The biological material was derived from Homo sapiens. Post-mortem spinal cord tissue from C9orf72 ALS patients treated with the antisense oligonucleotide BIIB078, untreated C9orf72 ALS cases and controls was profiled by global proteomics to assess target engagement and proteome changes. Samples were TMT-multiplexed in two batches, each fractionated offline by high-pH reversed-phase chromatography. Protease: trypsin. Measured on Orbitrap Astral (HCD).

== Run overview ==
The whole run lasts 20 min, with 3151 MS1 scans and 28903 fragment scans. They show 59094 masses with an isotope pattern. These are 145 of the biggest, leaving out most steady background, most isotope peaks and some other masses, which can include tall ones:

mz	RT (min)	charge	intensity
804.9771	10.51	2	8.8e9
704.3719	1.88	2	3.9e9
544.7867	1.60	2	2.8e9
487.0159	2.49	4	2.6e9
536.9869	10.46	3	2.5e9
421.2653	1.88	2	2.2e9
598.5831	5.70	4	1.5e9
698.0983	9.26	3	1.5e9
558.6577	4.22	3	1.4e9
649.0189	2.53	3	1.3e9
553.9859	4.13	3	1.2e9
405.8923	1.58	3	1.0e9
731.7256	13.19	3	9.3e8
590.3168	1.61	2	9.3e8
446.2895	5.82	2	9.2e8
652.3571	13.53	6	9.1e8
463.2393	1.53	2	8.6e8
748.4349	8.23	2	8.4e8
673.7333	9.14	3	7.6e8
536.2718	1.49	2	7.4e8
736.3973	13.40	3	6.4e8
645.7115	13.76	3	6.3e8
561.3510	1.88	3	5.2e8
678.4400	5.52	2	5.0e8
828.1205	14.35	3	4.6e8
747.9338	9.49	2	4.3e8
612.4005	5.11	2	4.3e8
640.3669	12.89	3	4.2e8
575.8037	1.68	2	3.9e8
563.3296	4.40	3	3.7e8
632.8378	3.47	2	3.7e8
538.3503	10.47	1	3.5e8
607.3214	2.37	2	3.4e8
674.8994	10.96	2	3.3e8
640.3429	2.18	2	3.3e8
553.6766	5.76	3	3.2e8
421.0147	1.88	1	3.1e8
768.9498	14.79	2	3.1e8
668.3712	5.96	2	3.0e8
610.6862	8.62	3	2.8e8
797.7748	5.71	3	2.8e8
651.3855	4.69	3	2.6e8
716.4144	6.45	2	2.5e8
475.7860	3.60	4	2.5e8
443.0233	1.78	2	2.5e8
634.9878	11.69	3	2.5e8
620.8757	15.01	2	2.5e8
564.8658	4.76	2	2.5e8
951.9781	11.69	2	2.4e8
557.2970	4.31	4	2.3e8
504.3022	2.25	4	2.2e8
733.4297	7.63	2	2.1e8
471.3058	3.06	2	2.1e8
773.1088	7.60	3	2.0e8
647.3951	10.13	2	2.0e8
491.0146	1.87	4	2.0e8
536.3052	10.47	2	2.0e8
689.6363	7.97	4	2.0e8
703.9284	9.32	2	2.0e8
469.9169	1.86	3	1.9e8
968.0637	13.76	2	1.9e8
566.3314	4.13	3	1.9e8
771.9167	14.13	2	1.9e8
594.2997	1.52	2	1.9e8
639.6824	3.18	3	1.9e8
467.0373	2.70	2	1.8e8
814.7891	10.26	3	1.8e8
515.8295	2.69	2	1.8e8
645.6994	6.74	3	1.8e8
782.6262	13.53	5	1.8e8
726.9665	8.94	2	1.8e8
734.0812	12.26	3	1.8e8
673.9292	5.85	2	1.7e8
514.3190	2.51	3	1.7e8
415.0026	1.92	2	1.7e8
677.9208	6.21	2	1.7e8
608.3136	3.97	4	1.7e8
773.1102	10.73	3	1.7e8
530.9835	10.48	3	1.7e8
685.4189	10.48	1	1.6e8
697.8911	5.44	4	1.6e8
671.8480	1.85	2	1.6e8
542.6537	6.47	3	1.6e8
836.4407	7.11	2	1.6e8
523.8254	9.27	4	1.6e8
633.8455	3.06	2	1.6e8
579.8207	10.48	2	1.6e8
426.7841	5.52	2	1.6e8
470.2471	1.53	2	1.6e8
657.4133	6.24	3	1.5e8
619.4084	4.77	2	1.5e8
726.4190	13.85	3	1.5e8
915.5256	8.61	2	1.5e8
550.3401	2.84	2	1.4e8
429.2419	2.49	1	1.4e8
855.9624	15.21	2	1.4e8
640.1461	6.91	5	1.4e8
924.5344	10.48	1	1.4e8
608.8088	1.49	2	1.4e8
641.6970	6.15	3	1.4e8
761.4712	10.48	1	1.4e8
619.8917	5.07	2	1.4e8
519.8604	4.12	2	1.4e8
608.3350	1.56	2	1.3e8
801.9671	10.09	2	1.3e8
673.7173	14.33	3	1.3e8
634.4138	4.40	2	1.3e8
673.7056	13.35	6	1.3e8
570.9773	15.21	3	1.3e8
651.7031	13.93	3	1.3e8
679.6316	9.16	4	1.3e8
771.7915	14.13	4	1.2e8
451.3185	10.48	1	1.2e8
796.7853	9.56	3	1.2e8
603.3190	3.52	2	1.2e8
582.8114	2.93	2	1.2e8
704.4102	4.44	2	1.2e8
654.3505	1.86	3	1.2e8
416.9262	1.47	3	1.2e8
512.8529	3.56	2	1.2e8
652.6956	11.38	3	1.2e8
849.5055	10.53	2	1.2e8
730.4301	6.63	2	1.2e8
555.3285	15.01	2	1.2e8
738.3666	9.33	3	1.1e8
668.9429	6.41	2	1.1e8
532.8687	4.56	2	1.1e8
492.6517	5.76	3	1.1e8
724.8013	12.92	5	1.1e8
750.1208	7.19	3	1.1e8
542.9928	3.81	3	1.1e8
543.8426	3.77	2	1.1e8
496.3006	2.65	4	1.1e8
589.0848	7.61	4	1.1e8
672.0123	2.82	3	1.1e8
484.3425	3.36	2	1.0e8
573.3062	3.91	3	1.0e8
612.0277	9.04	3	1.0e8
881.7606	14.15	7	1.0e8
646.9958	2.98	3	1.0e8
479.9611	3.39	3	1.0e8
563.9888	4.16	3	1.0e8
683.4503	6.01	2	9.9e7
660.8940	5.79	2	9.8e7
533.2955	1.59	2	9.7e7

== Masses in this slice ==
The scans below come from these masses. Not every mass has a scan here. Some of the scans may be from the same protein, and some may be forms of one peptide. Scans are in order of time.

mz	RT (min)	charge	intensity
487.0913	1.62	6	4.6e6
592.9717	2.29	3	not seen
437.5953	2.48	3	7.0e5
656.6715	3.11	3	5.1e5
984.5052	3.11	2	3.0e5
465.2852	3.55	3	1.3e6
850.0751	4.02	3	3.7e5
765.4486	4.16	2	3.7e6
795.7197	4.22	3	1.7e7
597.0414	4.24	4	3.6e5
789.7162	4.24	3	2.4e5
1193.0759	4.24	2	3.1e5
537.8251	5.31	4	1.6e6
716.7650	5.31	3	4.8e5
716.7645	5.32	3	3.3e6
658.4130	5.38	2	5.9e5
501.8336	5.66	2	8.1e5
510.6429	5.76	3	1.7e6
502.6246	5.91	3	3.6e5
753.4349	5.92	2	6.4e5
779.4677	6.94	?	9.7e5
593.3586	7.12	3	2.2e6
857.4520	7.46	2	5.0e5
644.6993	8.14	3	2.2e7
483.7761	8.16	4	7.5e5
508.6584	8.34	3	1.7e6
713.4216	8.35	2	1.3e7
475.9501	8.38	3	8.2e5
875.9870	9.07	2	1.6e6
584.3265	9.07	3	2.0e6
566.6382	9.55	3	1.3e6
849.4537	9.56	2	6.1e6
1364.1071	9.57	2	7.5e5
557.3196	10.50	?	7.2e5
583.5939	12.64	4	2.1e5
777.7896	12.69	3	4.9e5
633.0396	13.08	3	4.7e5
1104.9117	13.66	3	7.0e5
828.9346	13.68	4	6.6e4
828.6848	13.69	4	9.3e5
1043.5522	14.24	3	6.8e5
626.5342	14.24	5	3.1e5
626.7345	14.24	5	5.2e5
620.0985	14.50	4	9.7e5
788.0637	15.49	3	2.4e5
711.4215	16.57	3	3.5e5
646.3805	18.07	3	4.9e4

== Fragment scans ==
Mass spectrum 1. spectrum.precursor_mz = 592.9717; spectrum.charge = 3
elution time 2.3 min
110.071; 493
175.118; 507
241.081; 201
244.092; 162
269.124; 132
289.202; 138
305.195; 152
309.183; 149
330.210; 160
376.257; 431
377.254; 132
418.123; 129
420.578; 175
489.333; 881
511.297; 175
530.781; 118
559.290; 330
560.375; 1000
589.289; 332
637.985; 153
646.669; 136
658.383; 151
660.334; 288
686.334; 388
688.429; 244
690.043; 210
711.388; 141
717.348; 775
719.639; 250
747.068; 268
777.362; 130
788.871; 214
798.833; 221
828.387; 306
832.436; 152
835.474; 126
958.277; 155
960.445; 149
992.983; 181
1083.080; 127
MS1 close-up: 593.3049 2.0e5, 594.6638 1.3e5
Peptide call: [TMTpro]-ALAQEDQGAGEVER (prob. 0.99)
From: Spectrin beta chain, non-erythrocytic 2 (SPTBN2, O15020)
Fragment ions: 175.118 y1; 244.092 int DQ; 376.257 b1; 489.333 b2; 560.375 b3; 589.289 y5; 660.334 y6; 688.429 b4; 717.348 y7; 828.387 y8-NH3; 960.445 y9

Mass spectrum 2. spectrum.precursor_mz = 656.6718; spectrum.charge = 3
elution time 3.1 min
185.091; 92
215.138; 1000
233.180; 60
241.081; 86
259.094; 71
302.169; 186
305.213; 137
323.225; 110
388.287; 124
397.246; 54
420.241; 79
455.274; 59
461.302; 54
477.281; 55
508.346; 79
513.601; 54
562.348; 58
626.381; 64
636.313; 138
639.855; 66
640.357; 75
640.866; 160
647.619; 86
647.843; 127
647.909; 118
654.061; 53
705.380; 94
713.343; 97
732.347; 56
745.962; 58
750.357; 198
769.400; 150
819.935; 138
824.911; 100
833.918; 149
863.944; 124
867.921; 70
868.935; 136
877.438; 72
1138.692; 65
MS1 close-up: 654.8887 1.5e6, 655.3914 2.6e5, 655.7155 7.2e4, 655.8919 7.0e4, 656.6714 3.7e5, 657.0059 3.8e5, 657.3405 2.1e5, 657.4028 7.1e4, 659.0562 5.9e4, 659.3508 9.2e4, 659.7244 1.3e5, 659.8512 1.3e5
Peptide call: [TMTpro]-DTDGGPK[TMTpro]EEESPV (prob. 0.99)
From: Monocarboxylate transporter 1 (SLC16A1, P53985)
Fragment ions: 185.091 int SP; 215.138 y2; 302.169 y3; 305.213 intact tag; 420.241 b1; 562.348 int K[TMTpro]E; 636.313 b3; 640.357 b7^2; 732.347 b5-H2O; 750.357 b5; 769.400 b9^2; 824.911 b10-H2O^2; 833.918 b10^2; 877.438 b11^2

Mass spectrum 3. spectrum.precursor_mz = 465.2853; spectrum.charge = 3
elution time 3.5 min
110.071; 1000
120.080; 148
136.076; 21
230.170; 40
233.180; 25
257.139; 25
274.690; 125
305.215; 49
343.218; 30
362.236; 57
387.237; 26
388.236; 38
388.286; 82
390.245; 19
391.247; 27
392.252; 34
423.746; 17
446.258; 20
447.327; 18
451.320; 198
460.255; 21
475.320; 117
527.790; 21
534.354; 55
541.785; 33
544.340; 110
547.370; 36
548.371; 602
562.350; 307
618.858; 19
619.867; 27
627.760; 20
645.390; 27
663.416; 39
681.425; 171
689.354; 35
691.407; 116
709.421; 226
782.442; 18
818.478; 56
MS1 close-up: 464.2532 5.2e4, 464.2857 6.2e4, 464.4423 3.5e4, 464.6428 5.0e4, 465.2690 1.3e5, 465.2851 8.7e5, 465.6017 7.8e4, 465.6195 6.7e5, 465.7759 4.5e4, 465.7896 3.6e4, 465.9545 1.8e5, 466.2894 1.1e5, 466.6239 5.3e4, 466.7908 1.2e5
Peptide call: [TMTpro]-GLSFHPK[TMTpro] (prob. 0.99)
From: Coatomer subunit alpha (COPA, P53621)
Fragment ions: 110.071 Imm-H; 120.080 Imm-F; 274.690 y2^2; 305.215 intact tag; 343.218 y3^2; 362.236 b1; 423.746 b5^2; 447.327 a2; 451.320 y1; 475.320 b2; 534.354 a3; 544.340 b3-H2O; 548.371 y2; 562.350 b3; 681.425 a4; 691.407 b4-H2O; 709.421 b4

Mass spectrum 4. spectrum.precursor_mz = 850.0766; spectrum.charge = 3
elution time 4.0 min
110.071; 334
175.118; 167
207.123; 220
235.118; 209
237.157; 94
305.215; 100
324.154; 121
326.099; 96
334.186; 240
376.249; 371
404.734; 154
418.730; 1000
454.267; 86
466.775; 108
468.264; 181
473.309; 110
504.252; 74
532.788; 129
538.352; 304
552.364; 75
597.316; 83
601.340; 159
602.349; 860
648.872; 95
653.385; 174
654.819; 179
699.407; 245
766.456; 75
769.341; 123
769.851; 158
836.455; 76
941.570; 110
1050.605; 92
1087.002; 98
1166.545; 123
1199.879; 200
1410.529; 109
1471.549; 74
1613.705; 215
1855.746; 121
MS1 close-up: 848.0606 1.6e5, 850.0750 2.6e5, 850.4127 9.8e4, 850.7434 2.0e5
Peptide call: [TMTpro]-APEPHVEEDDDDELDSK[TMTpro] (prob. 0.99)
From: Rho GDP-dissociation inhibitor 2 (ARHGDIB, P52566)
Fragment ions: 110.071 Imm-H; 207.123 int PH-CO; 235.118 int PH; 305.215 intact tag; 324.154 int PEP; 334.186 int PHV; 376.249 b1; 418.730 b5^2; 468.264 b6^2; 473.309 b2; 532.788 b7^2; 538.352 y2; 597.316 b8^2; 602.349 b3; 653.385 y3; 654.819 b9^2; 699.407 b4; 766.456 y4; 769.851 b11^2; 836.455 b5; 1087.002 y16^2; 1613.705 y11

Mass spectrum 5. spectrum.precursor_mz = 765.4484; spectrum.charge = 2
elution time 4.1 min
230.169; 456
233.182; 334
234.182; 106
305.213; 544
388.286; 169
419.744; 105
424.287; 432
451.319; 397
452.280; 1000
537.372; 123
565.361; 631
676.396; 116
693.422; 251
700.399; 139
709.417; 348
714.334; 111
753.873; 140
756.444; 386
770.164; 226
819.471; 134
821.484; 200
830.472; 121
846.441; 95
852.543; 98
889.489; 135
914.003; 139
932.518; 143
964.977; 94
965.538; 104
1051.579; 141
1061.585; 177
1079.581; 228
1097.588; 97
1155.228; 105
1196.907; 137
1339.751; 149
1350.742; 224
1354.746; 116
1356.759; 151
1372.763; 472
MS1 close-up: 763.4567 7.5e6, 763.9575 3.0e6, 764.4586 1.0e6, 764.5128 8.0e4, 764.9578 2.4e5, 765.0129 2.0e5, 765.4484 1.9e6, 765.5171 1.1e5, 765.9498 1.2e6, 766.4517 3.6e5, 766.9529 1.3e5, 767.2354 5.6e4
Peptide call: [TMTpro]-IFRDEGGK[TMTpro] (prob. 0.90)
From: ADP/ATP translocase 3 (SLC25A6, P12236)
Fragment ions: 305.213 intact tag; 451.319 y1; 537.372 a2; 565.361 b2; 676.396 y4-H2O; 756.444 prec-H2O^2; 819.471 b4-NH3; 965.538 b5; 1051.579 a7; 1061.585 b7-H2O; 1079.581 b7

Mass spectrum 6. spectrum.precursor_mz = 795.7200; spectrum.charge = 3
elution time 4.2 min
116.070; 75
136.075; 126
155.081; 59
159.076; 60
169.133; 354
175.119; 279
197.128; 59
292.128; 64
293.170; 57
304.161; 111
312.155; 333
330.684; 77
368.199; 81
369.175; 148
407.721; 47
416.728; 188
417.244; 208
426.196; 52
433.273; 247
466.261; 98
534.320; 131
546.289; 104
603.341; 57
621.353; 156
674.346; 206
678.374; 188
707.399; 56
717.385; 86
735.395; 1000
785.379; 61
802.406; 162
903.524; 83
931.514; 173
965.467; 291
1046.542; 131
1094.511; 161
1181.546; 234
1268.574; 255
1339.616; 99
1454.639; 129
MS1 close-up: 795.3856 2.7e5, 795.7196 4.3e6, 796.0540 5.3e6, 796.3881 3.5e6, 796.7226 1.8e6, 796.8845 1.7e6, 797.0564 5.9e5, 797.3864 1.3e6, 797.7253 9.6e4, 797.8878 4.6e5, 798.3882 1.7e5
Peptide call: [TMTpro]-QTSGGPVDASSEYQQELER (prob. 0.99)
From: ATP synthase peripheral stalk subunit F6, mitochondrial (ATP5PF, P18859)
Fragment ions: 136.075 Imm-Y; 155.081 int GP; 159.076 int AS; 169.133 int PV-CO; 175.119 y1; 197.128 int PV; 292.128 int YQ; 304.161 y2; 312.155 int PVD; 369.175 int GPVD; 417.244 y3; 433.273 b1; 534.320 b2; 546.289 y4; 603.341 b3-H2O; 621.353 b3; 674.346 y5; 678.374 b4; 707.399 a5; 717.385 b5-H2O; 735.395 b5; 785.379 y6-NH3; 802.406 y6; 903.524 a7; 931.514 b7; 965.467 y7; 1046.542 b8; 1094.511 y8; 1181.546 y9; 1268.574 y10; 1339.616 y11; 1454.639 y12

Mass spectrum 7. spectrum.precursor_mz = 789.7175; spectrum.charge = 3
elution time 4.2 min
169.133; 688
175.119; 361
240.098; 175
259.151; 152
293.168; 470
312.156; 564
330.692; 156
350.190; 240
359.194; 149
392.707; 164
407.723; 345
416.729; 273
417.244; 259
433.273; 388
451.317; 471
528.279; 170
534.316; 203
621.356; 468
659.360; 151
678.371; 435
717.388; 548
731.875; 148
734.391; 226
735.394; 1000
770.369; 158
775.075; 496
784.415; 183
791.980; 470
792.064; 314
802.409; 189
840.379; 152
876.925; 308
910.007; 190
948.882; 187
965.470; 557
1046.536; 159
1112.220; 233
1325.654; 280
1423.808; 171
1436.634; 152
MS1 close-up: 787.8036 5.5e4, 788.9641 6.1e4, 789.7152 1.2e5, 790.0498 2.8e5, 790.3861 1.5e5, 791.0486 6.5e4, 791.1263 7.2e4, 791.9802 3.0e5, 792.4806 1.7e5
Peptide call: no peptide assigned

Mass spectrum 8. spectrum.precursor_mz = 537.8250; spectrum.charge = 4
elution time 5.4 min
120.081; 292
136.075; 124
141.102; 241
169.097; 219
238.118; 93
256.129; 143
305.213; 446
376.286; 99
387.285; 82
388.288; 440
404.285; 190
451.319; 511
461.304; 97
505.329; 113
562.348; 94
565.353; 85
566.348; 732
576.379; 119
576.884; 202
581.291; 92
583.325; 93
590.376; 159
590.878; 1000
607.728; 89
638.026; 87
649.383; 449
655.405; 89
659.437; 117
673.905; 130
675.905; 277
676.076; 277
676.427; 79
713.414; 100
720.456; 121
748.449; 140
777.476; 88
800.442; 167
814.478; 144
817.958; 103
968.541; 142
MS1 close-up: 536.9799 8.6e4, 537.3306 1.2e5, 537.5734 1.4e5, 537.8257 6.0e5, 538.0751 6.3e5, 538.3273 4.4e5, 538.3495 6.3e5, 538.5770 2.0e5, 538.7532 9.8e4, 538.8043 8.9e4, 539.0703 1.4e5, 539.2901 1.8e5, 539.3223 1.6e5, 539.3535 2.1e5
Peptide call: [TMTpro]-VTSGVK[TMTpro]PASFDK[TMTpro] (prob. 0.99)
From: Serine/threonine-protein kinase WNK1 (WNK1, Q9H4A3)
Fragment ions: 120.081 Imm-F; 141.102 int PA-CO; 169.097 int PA; 238.118 int PAS-H2O; 256.129 int PAS; 305.213 intact tag; 376.286 a1; 404.285 b1; 451.319 y1; 505.329 b2; 566.348 y2; 590.878 b6^2; 649.383 b4; 676.427 int SGVK[TMTpro]; 713.414 y3; 720.456 a5; 748.449 b5; 800.442 y4; 968.541 y6

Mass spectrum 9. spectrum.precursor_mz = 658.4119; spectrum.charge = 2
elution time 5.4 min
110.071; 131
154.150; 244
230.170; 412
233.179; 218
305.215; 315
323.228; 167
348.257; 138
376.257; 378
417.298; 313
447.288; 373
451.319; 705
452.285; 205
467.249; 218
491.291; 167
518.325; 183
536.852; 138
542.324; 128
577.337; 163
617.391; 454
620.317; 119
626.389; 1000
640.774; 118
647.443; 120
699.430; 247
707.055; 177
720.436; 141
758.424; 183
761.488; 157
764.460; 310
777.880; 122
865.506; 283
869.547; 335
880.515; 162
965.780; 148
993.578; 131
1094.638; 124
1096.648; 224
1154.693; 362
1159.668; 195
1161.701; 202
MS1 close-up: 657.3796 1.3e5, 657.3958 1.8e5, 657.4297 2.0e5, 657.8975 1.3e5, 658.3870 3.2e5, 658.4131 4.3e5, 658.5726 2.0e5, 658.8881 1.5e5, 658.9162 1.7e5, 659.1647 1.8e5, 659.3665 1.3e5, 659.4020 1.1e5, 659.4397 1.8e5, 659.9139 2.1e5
Peptide call: [TMTpro]-AAAVFTK[TMTpro] (prob. 0.99)
From: Aldehyde dehydrogenase, mitochondrial (ALDH2, P05091)
Fragment ions: 305.215 intact tag; 348.257 a1; 376.257 b1; 447.288 b2; 451.319 y1; 518.325 b3; 617.391 b4; 699.430 y3; 764.460 b5; 865.506 b6; 869.547 y5

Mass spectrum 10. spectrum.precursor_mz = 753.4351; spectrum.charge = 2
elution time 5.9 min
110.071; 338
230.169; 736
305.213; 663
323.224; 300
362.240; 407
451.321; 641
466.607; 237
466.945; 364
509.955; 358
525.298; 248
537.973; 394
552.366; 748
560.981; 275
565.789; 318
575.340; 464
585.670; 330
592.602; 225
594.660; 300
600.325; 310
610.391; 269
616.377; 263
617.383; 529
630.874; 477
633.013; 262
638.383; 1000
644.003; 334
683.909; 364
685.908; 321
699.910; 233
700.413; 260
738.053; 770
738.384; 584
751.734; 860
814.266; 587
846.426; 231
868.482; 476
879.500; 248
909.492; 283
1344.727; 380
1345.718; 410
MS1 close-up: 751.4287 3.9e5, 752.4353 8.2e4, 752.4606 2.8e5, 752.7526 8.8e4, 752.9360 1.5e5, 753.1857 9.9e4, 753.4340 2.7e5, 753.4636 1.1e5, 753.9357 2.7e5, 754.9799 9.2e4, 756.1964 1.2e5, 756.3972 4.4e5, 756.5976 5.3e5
Peptide call: [TMTpro]-GYLTGMAGK[TMTpro] (prob. 0.98)
From: Arylsulfatase A (ARSA, P15289)
Fragment ions: 305.213 intact tag; 362.240 b1; 451.321 y1; 525.298 b2; 610.391 a3; 638.383 b3; 868.482 y6; 909.492 b6-H2O

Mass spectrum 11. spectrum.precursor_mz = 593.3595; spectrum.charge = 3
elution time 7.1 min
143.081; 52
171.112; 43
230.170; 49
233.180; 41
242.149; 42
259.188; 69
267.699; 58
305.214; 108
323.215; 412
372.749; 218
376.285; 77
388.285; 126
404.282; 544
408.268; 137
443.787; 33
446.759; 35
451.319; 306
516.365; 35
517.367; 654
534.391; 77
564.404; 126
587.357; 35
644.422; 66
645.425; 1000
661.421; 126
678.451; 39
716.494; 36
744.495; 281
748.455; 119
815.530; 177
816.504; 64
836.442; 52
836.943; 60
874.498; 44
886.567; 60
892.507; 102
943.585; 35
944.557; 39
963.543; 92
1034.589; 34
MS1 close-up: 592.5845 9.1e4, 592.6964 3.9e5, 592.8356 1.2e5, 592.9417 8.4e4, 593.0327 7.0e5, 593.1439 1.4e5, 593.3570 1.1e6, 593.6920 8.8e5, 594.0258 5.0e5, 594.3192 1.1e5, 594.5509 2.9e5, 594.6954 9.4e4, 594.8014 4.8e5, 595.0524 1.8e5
Peptide call: [TMTpro]-VIQVAAGSSN[Ammonia-loss]LK[TMTpro] (prob. 0.70)
From: Aldehyde dehydrogenase, mitochondrial (ALDH2, P05091), if the peptide is right
Fragment ions: 143.081 int AA; 171.112 int VA; 242.149 int IQ; 305.214 intact tag; 376.285 a1; 404.282 b1; 446.759 y6^2; 451.319 y1; 517.367 b2; 564.404 y2; 587.357 prec-H2O^3; 645.425 b3; 661.421 y3; 716.494 a4; 744.495 b4; 748.455 y4; 815.530 b5; 874.498 y6-H2O; 886.567 b6; 892.507 y6; 943.585 b7; 963.543 y7; 1034.589 y8

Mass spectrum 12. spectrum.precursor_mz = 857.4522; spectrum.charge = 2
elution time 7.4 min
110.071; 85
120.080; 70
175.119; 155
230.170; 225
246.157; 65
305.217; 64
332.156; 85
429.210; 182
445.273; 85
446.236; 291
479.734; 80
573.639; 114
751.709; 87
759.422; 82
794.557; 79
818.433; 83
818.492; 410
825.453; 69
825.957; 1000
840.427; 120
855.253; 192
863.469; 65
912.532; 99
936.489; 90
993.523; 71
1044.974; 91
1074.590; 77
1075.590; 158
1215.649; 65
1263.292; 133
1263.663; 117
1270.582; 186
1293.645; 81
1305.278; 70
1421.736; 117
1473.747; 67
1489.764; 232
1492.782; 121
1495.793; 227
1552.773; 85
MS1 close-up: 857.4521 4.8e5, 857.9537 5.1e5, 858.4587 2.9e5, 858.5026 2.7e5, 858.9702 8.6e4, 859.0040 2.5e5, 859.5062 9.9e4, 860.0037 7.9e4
Peptide call: [TMTpro]-M[Oxidation]GMYPGVLVPSSR (prob. 0.45); else [TMTpro]-MGM[Oxidation]YPGVLVPSSR (prob. 0.45)
The doubt is over which residue is modified.
From: Arylsulfatase A (ARSA, P15289)
Fragment ions for the first candidate: 175.119 y1; 332.156 y3-NH3; 429.210 y4-NH3; 445.273 b2-CH4SO; 446.236 y4; 825.453 prec-CH4SO^2; 1074.590 y10

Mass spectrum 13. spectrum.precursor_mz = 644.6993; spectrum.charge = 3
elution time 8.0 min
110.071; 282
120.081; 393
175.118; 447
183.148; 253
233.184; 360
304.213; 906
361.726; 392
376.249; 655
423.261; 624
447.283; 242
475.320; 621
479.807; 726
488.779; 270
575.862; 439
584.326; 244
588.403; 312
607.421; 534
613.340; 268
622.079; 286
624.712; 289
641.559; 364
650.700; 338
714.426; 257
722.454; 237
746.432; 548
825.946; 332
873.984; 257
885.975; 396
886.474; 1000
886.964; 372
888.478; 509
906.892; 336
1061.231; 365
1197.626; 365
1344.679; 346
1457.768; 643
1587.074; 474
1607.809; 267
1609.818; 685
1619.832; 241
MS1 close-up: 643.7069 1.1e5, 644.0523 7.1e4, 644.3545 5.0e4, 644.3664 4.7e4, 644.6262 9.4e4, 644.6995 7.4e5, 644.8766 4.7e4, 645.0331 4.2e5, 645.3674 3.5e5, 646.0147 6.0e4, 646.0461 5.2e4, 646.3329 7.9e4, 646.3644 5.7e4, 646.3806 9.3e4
Peptide call: [TMTpro]-AVLFC[Carbamidomethyl]LSDDK[TMTpro]R (prob. 0.99)
From: Cofilin-2 (CFL2, Q9Y281)
Fragment ions: 120.081 Imm-F; 175.118 y1; 304.213 y2^2; 361.726 y3^2; 376.249 b1; 475.320 b2; 588.403 b3; 607.421 y2; 722.454 y3; 1197.626 y7; 1344.679 y8; 1457.768 y9

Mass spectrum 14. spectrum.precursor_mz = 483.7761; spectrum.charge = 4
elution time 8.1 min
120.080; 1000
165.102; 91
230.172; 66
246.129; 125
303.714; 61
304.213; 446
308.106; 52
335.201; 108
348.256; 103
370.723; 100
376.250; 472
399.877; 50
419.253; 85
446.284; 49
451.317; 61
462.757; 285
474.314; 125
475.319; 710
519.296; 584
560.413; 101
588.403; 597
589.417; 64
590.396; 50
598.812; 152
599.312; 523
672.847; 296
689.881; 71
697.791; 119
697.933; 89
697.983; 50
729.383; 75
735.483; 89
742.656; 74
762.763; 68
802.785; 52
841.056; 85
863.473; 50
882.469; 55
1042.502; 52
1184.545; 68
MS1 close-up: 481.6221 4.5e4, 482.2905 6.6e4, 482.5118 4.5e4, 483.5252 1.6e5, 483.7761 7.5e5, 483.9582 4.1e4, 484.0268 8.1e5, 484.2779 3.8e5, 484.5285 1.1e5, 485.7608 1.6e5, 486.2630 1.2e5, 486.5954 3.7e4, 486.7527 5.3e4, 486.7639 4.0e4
Same neutral mass as scan 13, at another charge and at about the same time. Shared peaks include that scan's b1, b2, b3 and y2^2.
Peptide call: [TMTpro]-AVLFC[Carbamidomethyl]LSDDK[TMTpro]R (prob. 0.99)
From: Cofilin-2 (CFL2, Q9Y281)
Fragment ions: 120.080 Imm-F; 304.213 y2^2; 308.106 int FC[Carbamidomethyl]; 348.256 a1; 376.250 b1; 399.877 y7^3; 462.757 y5^2; 475.319 b2; 519.296 y6^2; 560.413 a3; 588.403 b3; 590.396 y2-NH3; 599.312 y7^2; 672.847 y8^2; 729.383 y9^2

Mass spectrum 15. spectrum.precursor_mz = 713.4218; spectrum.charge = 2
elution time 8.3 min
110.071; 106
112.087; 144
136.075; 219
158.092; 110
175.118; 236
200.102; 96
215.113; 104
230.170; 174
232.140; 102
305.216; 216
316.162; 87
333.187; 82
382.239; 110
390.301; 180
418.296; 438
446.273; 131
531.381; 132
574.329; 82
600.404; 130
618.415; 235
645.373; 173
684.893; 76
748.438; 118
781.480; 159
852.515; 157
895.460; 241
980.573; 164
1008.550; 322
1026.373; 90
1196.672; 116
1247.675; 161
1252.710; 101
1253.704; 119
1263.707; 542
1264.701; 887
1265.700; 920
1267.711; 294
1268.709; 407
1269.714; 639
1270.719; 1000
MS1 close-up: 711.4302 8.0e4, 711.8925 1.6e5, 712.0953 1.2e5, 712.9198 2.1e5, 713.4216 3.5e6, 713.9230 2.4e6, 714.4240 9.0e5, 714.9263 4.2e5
Peptide call: [TMTpro]-LISYAQLTGR (prob. 0.99)
From: von Willebrand factor A domain-containing protein 5A (VWA5A, O00534)
Fragment ions: 112.087 Imm-R-NH3; 136.075 Imm-Y; 158.092 y1-NH3; 175.118 y1; 215.113 y2-NH3; 232.140 y2; 305.216 intact tag; 316.162 y3-NH3; 333.187 y3; 390.301 a1; 418.296 b1; 446.273 y4; 531.381 b2; 574.329 y5; 600.404 b3-H2O; 618.415 b3; 645.373 y6; 781.480 b4; 852.515 b5; 895.460 y8; 980.573 b6; 1008.550 y9

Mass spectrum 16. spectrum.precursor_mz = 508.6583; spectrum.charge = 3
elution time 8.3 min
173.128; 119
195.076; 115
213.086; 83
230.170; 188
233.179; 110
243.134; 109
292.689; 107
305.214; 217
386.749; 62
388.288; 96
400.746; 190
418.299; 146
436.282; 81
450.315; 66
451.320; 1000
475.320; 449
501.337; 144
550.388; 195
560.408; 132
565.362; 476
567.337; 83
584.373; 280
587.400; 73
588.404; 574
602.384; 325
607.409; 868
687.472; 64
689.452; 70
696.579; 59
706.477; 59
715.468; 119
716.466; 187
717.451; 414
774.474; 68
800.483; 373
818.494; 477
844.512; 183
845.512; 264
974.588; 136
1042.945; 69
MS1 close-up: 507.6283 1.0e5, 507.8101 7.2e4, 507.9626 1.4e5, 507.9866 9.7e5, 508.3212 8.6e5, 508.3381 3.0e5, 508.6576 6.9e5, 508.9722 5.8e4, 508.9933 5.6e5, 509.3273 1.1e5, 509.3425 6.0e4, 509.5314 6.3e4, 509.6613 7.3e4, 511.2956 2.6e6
Peptide call: [TMTpro]-IGLETVGVK[TMTpro] (prob. 0.99)
From: Thioredoxin reductase 1, cytoplasmic (TXNRD1, Q16881)
Fragment ions: 243.134 int LE; 305.214 intact tag; 418.299 b1; 451.320 y1; 475.320 b2; 550.388 y2; 560.408 a3; 588.404 b3; 607.409 y3; 689.452 y4-NH3; 706.477 y4; 717.451 b4; 800.483 b5-H2O; 818.494 b5; 974.588 b7

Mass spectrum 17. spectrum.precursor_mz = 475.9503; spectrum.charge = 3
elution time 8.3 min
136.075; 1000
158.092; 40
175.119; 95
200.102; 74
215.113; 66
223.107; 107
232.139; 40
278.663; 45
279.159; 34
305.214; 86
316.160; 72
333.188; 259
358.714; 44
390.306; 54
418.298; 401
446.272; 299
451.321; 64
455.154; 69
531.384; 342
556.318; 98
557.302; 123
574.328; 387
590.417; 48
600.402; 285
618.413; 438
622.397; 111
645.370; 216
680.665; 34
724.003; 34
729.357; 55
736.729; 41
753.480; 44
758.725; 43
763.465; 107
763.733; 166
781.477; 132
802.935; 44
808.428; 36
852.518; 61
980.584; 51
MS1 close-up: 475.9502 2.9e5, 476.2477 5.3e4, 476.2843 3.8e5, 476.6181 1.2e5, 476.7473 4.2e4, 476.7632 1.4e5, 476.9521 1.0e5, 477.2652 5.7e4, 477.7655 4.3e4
The same neutral mass as scan 15, at another charge and at about the same time. Recurring here: that scan's b5, b6, y1, y2, y3, y4, y5 and y6.
Peptide call: [TMTpro]-LISYAQLTGR (prob. 0.99)
From: von Willebrand factor A domain-containing protein 5A (VWA5A, O00534)
Fragment ions: 136.075 Imm-Y; 158.092 y1-NH3; 175.119 y1; 200.102 int AQ; 215.113 y2-NH3; 232.139 y2; 278.663 y5-H2O^2; 279.159 y5-NH3^2; 305.214 intact tag; 316.160 y3-NH3; 333.188 y3; 390.306 a1; 418.298 b1; 446.272 y4; 531.384 b2; 556.318 y5-H2O; 557.302 y5-NH3; 574.328 y5; 590.417 a3; 600.402 b3-H2O; 618.413 b3; 645.370 y6; 753.480 a4; 763.465 b4-H2O; 781.477 b4; 808.428 y7; 852.518 b5; 980.584 b6

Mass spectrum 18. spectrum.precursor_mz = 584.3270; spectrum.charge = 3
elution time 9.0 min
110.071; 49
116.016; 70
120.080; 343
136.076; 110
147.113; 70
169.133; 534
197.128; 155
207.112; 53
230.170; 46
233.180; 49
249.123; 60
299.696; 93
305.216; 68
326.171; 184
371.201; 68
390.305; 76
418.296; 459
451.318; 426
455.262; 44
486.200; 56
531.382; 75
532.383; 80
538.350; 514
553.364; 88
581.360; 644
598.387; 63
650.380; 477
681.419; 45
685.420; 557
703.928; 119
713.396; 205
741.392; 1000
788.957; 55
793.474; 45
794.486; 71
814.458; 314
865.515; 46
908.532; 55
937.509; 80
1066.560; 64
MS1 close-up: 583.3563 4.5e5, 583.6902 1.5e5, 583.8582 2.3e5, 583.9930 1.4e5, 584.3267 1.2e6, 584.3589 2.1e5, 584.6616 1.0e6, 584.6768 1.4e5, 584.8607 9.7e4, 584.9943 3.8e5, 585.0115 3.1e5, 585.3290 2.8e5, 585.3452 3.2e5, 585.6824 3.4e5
Peptide call: [TMTpro]-LYC[Carbamidomethyl]PVEFSK[TMTpro] (prob. 0.99)
From: Spermine synthase (SMS, P52788)
Fragment ions: 120.080 Imm-F; 136.076 Imm-Y; 169.133 int PV-CO; 197.128 int PV; 305.216 intact tag; 326.171 int PVE; 390.305 a1; 418.296 b1; 451.318 y1; 486.200 int C[Carbamidomethyl]PVE; 538.350 y2; 553.364 a2; 581.360 b2; 685.420 y3; 713.396 a3; 741.392 b3; 814.458 y4; 937.509 b5; 1066.560 b6

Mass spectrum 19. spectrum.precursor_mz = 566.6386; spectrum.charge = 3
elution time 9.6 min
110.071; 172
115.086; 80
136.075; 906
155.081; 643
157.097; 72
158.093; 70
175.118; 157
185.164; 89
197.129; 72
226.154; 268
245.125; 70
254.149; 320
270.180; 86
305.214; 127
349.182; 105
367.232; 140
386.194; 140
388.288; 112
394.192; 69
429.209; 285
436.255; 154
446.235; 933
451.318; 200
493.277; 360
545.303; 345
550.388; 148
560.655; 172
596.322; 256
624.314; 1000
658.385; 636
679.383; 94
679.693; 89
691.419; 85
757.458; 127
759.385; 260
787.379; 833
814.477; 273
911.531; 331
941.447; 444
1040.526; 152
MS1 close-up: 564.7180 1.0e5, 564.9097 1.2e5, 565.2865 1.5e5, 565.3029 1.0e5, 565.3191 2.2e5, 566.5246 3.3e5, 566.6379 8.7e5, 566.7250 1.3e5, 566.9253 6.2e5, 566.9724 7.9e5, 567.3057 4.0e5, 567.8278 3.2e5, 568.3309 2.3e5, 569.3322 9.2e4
Peptide call: [TMTpro]-MGMYPGVLVPSSR (prob. 0.99)
From: Arylsulfatase A (ARSA, P15289)
Fragment ions: 136.075 Imm-Y; 155.081 int PG; 157.097 int GV; 158.093 y1-NH3; 175.118 y1; 197.129 int VP; 245.125 y2-NH3; 254.149 int PGV; 270.180 int GVL; 305.214 intact tag; 349.182 y3; 367.232 int PGVL; 429.209 y4-NH3; 436.255 b1; 446.235 y4; 493.277 b2; 545.303 y5; 596.322 a3; 624.314 b3; 658.385 y6; 757.458 y7; 759.385 a4; 787.379 b4; 814.477 y8; 911.531 y9; 941.447 b6; 1040.526 b7

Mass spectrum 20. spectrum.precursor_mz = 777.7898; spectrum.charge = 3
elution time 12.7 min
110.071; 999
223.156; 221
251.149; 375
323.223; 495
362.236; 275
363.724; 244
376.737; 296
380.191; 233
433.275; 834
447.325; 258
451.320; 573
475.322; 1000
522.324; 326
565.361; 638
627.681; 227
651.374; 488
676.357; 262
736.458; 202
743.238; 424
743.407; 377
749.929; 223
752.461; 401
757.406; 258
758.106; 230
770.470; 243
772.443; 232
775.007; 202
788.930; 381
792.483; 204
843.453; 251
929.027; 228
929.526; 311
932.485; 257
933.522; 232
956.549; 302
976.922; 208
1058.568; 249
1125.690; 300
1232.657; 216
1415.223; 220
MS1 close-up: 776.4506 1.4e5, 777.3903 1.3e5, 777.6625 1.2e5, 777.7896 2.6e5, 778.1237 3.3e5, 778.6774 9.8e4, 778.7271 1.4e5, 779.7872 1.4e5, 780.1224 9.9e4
Peptide call: [TMTpro]-GLPPTLLELHLDYNK[TMTpro] (prob. 0.99)
From: Asporin (ASPN, Q9BXN1)
Fragment ions: 110.071 Imm-H; 223.156 int LH-CO; 251.149 int LH; 362.236 b1; 380.191 int ELH; 447.325 a2; 451.320 y1; 475.322 b2; 565.361 y2; 651.374 int PPTLLE; 752.461 b5-H2O; 770.470 b5; 772.443 y10-H2O^2; 843.453 y4; 929.027 y13^2; 929.526 y13^2+i; 956.549 y5; 1125.690 b8

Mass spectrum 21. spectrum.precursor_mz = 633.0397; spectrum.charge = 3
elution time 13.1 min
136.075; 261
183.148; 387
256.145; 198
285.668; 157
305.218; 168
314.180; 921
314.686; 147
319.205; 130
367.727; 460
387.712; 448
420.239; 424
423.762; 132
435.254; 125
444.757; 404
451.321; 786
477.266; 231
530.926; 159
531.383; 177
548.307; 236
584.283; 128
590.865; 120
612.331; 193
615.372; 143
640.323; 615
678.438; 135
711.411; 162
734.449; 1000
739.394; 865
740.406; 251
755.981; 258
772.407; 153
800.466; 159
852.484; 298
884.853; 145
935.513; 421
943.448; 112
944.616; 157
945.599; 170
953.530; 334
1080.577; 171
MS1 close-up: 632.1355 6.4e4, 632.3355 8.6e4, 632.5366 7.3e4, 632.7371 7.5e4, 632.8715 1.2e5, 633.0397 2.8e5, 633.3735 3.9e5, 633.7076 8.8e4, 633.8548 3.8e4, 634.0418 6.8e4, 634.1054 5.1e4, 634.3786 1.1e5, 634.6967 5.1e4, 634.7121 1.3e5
Peptide call: [TMTpro]-DGYVLTPLPWK[TMTpro] (prob. 0.99)
From: Protein FAM171B (FAM171B, Q6P995)
Fragment ions: 136.075 Imm-Y; 319.205 y2^2; 367.727 y3^2; 420.239 b1; 451.321 y1; 477.266 b2; 612.331 a3; 640.323 b3; 734.449 y3; 739.394 b4; 852.484 b5; 935.513 b6-H2O; 953.530 b6

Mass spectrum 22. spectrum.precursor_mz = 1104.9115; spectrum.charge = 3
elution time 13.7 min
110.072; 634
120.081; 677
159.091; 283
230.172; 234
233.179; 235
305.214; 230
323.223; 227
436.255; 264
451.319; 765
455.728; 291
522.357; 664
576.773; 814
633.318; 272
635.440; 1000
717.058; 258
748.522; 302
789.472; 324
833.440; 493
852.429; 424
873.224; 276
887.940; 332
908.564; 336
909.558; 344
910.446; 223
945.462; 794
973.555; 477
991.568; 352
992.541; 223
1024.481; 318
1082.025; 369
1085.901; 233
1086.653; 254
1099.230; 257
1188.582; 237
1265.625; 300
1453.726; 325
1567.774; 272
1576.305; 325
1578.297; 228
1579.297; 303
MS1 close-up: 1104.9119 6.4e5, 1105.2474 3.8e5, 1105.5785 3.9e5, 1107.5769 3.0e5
Peptide call: [TMTpro]-MQMNTNQLTSIHADLC[Carbamidomethyl]QLC[Carbamidomethyl]LLAK[TMTpro] via the M+1 peak (prob. 0.99)
From: COP9 signalosome complex subunit 3 (COPS3, Q9UNS2)
Fragment ions: 110.072 Imm-H; 305.214 intact tag; 436.255 b1; 451.319 y1; 522.357 y2; 635.440 y3; 748.522 y4; 852.429 b12^2; 887.940 b13^2; 908.564 y5; 910.446 b5; 945.462 b14^2; 1024.481 b6; 1082.025 b16^2; 1265.625 b8; 1453.726 b10

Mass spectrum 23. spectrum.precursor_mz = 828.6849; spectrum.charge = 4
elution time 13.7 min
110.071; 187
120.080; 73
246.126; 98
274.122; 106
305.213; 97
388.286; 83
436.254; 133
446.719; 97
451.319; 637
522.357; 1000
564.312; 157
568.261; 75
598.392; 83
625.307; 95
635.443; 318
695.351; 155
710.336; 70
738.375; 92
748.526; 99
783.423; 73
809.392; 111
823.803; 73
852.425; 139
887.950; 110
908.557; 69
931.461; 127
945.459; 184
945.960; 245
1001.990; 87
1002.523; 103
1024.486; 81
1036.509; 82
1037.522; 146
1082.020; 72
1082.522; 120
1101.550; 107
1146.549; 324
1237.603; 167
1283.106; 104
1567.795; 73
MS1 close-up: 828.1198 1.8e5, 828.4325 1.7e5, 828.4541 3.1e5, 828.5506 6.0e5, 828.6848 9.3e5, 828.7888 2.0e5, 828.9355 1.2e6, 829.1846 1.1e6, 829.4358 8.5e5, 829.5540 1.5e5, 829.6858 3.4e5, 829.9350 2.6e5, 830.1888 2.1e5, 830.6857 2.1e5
Peptide call: [TMTpro]-MQMNTNQLTSIHADLC[Carbamidomethyl]QLC[Carbamidomethyl]LLAK[TMTpro] (prob. 0.99)
From: COP9 signalosome complex subunit 3 (COPS3, Q9UNS2)
Fragment ions: 110.071 Imm-H; 246.126 int LC[Carbamidomethyl]-CO; 274.122 int LC[Carbamidomethyl]; 305.213 intact tag; 436.254 b1; 451.319 y1; 522.357 y2; 564.312 b2; 635.443 y3; 695.351 b3; 748.526 y4; 809.392 b4; 852.425 b12^2; 887.950 b13^2; 908.557 y5; 945.459 b14^2; 945.960 b14^2+i; 1001.990 b15^2; 1024.486 b6; 1082.020 b16^2; 1082.522 b16^2+i

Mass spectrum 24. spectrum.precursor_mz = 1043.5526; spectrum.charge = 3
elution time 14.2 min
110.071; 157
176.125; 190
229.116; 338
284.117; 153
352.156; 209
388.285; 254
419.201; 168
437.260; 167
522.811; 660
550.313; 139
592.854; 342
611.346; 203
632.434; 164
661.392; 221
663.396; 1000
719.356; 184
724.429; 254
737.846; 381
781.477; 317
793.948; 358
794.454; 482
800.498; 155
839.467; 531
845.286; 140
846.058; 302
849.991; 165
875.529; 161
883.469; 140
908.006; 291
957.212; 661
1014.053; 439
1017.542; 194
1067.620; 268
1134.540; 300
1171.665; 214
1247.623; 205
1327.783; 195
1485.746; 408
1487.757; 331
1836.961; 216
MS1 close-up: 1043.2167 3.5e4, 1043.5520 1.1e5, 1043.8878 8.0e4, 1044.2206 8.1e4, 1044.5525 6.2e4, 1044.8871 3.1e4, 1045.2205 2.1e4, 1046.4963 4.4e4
Peptide call: [TMTpro]-C[Carbamidomethyl]FK[TMTpro]PALPYLDVDMMDIC[Carbamidomethyl]K[TMTpro] (prob. 0.90)
From: COP9 signalosome complex subunit 3 (COPS3, Q9UNS2)
Fragment ions: 522.811 b3^2; 611.346 y2; 663.396 b6^2; 724.429 y3; 839.467 y4; 849.991 b9^2

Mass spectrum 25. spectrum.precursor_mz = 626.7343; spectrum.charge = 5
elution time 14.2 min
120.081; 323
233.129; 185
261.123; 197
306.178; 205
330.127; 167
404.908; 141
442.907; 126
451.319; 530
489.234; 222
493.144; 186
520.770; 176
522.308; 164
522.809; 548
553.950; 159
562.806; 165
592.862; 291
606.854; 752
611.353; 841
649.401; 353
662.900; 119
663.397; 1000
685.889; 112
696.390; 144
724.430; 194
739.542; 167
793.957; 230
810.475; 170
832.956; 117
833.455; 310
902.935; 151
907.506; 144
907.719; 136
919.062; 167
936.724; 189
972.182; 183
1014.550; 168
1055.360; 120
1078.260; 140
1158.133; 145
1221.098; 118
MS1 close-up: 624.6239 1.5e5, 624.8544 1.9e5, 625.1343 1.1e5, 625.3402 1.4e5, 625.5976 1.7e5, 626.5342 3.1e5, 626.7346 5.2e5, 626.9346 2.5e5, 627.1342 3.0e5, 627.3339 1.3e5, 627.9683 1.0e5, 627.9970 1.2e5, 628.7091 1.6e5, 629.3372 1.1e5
Peptide call: [TMTpro]-C[Carbamidomethyl]FK[TMTpro]PALPYLDVDMMDIC[Carbamidomethyl]K[TMTpro] via the M+1 peak (prob. 0.90)
From: COP9 signalosome complex subunit 3 (COPS3, Q9UNS2)
Fragment ions: 120.081 Imm-F; 233.129 int PY-CO; 261.123 int PY; 306.178 y2^2; 330.127 int DVD; 451.319 y1; 489.234 int PYLD; 493.144 int DMMD; 522.809 b3^2; 606.854 b5^2; 611.353 y2; 663.397 b6^2; 724.430 y3; 907.506 b10^2; 1014.550 b12^2

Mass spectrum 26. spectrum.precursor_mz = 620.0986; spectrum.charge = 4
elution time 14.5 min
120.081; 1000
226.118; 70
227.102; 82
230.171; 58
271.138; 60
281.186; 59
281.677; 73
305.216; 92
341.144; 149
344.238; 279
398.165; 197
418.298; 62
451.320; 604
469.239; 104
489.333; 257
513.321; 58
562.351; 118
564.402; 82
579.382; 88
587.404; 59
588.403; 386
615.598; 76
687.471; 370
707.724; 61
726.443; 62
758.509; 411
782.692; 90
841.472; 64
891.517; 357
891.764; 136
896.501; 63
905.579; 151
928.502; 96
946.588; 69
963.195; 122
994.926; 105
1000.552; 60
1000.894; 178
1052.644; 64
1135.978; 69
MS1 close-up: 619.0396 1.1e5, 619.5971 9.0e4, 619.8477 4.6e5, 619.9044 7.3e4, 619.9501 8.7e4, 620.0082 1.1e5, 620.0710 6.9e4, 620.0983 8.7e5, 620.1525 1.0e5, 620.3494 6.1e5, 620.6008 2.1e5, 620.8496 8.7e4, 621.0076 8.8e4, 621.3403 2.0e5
Peptide call: [TMTpro]-IAVVAFFPENGVSDFQK[TMTpro] via the M+1 peak (prob. 0.98)
From: Threonine synthase-like 1 (THNSL1, Q8IYQ7)
Fragment ions: 120.081 Imm-F; 227.102 int PE; 271.138 int NGV; 281.677 y2-NH3^2; 305.216 intact tag; 341.144 int PEN; 398.165 int PENG; 418.298 b1; 451.320 y1; 489.333 b2; 562.351 y2-NH3; 579.382 y2; 588.403 b3; 615.598 prec-NH3^4; 687.471 b4; 726.443 y3; 758.509 b5; 841.472 y4; 905.579 b6; 928.502 y5; 1052.644 b7

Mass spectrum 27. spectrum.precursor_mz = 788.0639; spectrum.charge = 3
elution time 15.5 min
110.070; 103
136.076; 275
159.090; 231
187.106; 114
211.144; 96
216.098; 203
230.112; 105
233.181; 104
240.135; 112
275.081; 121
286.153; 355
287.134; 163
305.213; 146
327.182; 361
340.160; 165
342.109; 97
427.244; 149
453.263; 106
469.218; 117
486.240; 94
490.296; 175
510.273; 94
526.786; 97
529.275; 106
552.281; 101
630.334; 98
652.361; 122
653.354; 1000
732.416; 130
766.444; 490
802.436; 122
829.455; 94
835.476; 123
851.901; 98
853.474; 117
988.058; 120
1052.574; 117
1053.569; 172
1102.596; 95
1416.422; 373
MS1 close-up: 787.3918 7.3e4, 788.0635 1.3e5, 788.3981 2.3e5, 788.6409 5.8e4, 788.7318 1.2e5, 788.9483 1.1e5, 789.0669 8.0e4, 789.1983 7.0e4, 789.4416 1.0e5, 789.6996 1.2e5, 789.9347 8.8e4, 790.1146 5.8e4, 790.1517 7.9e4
Peptide call: [TMTpro]-ANYLSQALQAGTVWVNC[Carbamidomethyl]Y (prob. 0.90)
From: Aldehyde dehydrogenase, mitochondrial (ALDH2, P05091)
Fragment ions: 136.076 Imm-Y; 159.090 Imm-W; 230.112 int AGT; 287.134 int SQA; 305.213 intact tag; 342.109 y2; 490.296 b2; 653.354 b3; 766.444 b4; 835.476 b5-H2O; 853.474 b5; 1052.574 b7

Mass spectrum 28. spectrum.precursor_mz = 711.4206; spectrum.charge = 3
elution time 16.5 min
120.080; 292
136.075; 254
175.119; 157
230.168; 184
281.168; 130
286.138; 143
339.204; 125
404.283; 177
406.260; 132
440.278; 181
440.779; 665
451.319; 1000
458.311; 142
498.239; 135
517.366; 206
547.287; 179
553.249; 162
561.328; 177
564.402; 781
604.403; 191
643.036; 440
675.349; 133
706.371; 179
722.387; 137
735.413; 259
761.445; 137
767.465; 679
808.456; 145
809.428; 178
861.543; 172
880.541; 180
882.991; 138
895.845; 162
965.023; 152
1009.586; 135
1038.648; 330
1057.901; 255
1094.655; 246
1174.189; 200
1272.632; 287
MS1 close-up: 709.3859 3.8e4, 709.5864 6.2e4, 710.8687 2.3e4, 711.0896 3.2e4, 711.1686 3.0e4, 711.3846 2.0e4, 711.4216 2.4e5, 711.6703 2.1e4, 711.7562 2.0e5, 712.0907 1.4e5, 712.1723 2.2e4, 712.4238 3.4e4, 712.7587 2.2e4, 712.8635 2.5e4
Peptide call: [TMTpro]-VISYLVDLDM[Oxidation]VLK[TMTpro] (prob. 0.99)
From: Aldehyde dehydrogenase, mitochondrial (ALDH2, P05091)
Fragment ions: 136.075 Imm-Y; 404.283 b1; 451.319 y1; 517.366 b2; 564.402 y2; 604.403 b3; 767.465 b4; 808.456 y11^2; 861.543 y5-CH4SO; 880.541 b5; 1094.655 b7

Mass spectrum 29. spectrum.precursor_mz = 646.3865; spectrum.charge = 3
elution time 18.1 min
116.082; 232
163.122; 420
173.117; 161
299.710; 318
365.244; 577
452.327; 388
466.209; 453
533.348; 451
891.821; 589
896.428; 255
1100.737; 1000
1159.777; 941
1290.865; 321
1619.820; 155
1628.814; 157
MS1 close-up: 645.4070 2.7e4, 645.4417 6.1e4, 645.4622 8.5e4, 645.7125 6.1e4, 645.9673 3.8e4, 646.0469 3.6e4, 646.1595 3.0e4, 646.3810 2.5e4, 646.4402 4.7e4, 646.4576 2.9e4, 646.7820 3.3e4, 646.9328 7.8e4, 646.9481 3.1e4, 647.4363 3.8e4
Peptide call: unidentified

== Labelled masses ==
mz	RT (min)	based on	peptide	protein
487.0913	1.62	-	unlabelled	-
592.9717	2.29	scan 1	[TMTpro]-ALAQEDQGAGEVER	SPTBN2
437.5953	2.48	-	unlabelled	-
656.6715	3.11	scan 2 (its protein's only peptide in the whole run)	[TMTpro]-DTDGGPK[TMTpro]EEESPV	SLC16A1 (rests on one peptide)
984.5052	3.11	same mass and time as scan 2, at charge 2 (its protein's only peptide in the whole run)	[TMTpro]-DTDGGPK[TMTpro]EEESPV	SLC16A1 (rests on one peptide)
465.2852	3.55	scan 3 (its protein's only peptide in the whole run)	[TMTpro]-GLSFHPK[TMTpro]	COPA (rests on one peptide)
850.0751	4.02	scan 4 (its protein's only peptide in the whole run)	[TMTpro]-APEPHVEEDDDDELDSK[TMTpro]	ARHGDIB (rests on one peptide)
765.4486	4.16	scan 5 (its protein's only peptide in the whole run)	[TMTpro]-IFRDEGGK[TMTpro]	SLC25A6 (rests on one peptide)
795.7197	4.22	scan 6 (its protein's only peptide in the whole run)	[TMTpro]-QTSGGPVDASSEYQQELER	ATP5PF (rests on one peptide)
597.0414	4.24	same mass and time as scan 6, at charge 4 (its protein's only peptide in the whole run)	[TMTpro]-QTSGGPVDASSEYQQELER	ATP5PF (rests on one peptide)
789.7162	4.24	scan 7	unlabelled	-
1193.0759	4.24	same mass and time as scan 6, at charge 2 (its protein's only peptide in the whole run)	[TMTpro]-QTSGGPVDASSEYQQELER	ATP5PF (rests on one peptide)
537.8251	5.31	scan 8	[TMTpro]-VTSGVK[TMTpro]PASFDK[TMTpro]	WNK1
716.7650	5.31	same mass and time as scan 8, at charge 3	[TMTpro]-VTSGVK[TMTpro]PASFDK[TMTpro]	WNK1
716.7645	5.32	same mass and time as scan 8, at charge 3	[TMTpro]-VTSGVK[TMTpro]PASFDK[TMTpro]	WNK1
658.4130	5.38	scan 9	[TMTpro]-AAAVFTK[TMTpro]	ALDH2
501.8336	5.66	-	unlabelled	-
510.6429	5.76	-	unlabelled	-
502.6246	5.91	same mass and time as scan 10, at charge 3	[TMTpro]-GYLTGMAGK[TMTpro]	ARSA
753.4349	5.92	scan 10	[TMTpro]-GYLTGMAGK[TMTpro]	ARSA
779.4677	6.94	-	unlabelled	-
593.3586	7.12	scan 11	[TMTpro]-VIQVAAGSSN[Ammonia-loss]LK[TMTpro] (uncertain)	ALDH2, if the peptide is right
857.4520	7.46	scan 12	[TMTpro]-M[Oxidation]GMYPGVLVPSSR (site uncertain)	ARSA
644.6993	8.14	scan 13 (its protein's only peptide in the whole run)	[TMTpro]-AVLFC[Carbamidomethyl]LSDDK[TMTpro]R	CFL2 (rests on one peptide)
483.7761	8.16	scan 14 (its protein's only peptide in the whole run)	[TMTpro]-AVLFC[Carbamidomethyl]LSDDK[TMTpro]R	CFL2 (rests on one peptide)
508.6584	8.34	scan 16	[TMTpro]-IGLETVGVK[TMTpro]	TXNRD1
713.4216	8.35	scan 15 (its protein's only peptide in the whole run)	[TMTpro]-LISYAQLTGR	VWA5A (rests on one peptide)
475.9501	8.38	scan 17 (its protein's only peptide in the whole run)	[TMTpro]-LISYAQLTGR	VWA5A (rests on one peptide)
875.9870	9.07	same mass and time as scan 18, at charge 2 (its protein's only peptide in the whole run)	[TMTpro]-LYC[Carbamidomethyl]PVEFSK[TMTpro]	SMS (rests on one peptide)
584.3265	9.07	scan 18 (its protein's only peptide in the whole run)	[TMTpro]-LYC[Carbamidomethyl]PVEFSK[TMTpro]	SMS (rests on one peptide)
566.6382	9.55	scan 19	[TMTpro]-MGMYPGVLVPSSR	ARSA
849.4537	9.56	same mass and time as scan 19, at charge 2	[TMTpro]-MGMYPGVLVPSSR	ARSA
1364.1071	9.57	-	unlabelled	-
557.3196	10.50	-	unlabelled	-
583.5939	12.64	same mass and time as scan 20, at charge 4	[TMTpro]-GLPPTLLELHLDYNK[TMTpro]	ASPN
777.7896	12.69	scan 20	[TMTpro]-GLPPTLLELHLDYNK[TMTpro]	ASPN
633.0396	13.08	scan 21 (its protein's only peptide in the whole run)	[TMTpro]-DGYVLTPLPWK[TMTpro]	FAM171B (rests on one peptide)
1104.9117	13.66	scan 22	[TMTpro]-MQMNTNQLTSIHADLC[Carbamidomethyl]QLC[Carbamidomethyl]LLAK[TMTpro] via the M+1 peak	COPS3
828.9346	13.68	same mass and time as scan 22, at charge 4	[TMTpro]-MQMNTNQLTSIHADLC[Carbamidomethyl]QLC[Carbamidomethyl]LLAK[TMTpro] via the M+1 peak	COPS3
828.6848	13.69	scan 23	[TMTpro]-MQMNTNQLTSIHADLC[Carbamidomethyl]QLC[Carbamidomethyl]LLAK[TMTpro]	COPS3
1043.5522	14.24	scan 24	[TMTpro]-C[Carbamidomethyl]FK[TMTpro]PALPYLDVDMMDIC[Carbamidomethyl]K[TMTpro]	COPS3
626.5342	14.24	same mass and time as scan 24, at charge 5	[TMTpro]-C[Carbamidomethyl]FK[TMTpro]PALPYLDVDMMDIC[Carbamidomethyl]K[TMTpro]	COPS3
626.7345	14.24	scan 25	[TMTpro]-C[Carbamidomethyl]FK[TMTpro]PALPYLDVDMMDIC[Carbamidomethyl]K[TMTpro] via the M+1 peak	COPS3
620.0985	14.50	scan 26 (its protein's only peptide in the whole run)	[TMTpro]-IAVVAFFPENGVSDFQK[TMTpro] via the M+1 peak	THNSL1 (rests on one peptide)
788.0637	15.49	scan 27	[TMTpro]-ANYLSQALQAGTVWVNC[Carbamidomethyl]Y	ALDH2
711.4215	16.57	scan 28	[TMTpro]-VISYLVDLDM[Oxidation]VLK[TMTpro]	ALDH2
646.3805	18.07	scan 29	unlabelled	-

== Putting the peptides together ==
- Scans 9, 27 and 28: 3 peptides of Aldehyde dehydrogenase, mitochondrial (ALDH2, P05091). These scans cover residues 132-144, 445-451 and 456-473 of its 517 residues. Scan 11 may belong here too.
- Scans 10, 12 and 19: 2 peptides of Arylsulfatase A (ARSA, P15289). These scans cover residues 85-97 and 115-123 of its 507 residues.
- Scans 22, 23, 24 and 25: 2 peptides of COP9 signalosome complex subunit 3 (COPS3, Q9UNS2). These scans cover residues 131-171 of its 423 residues.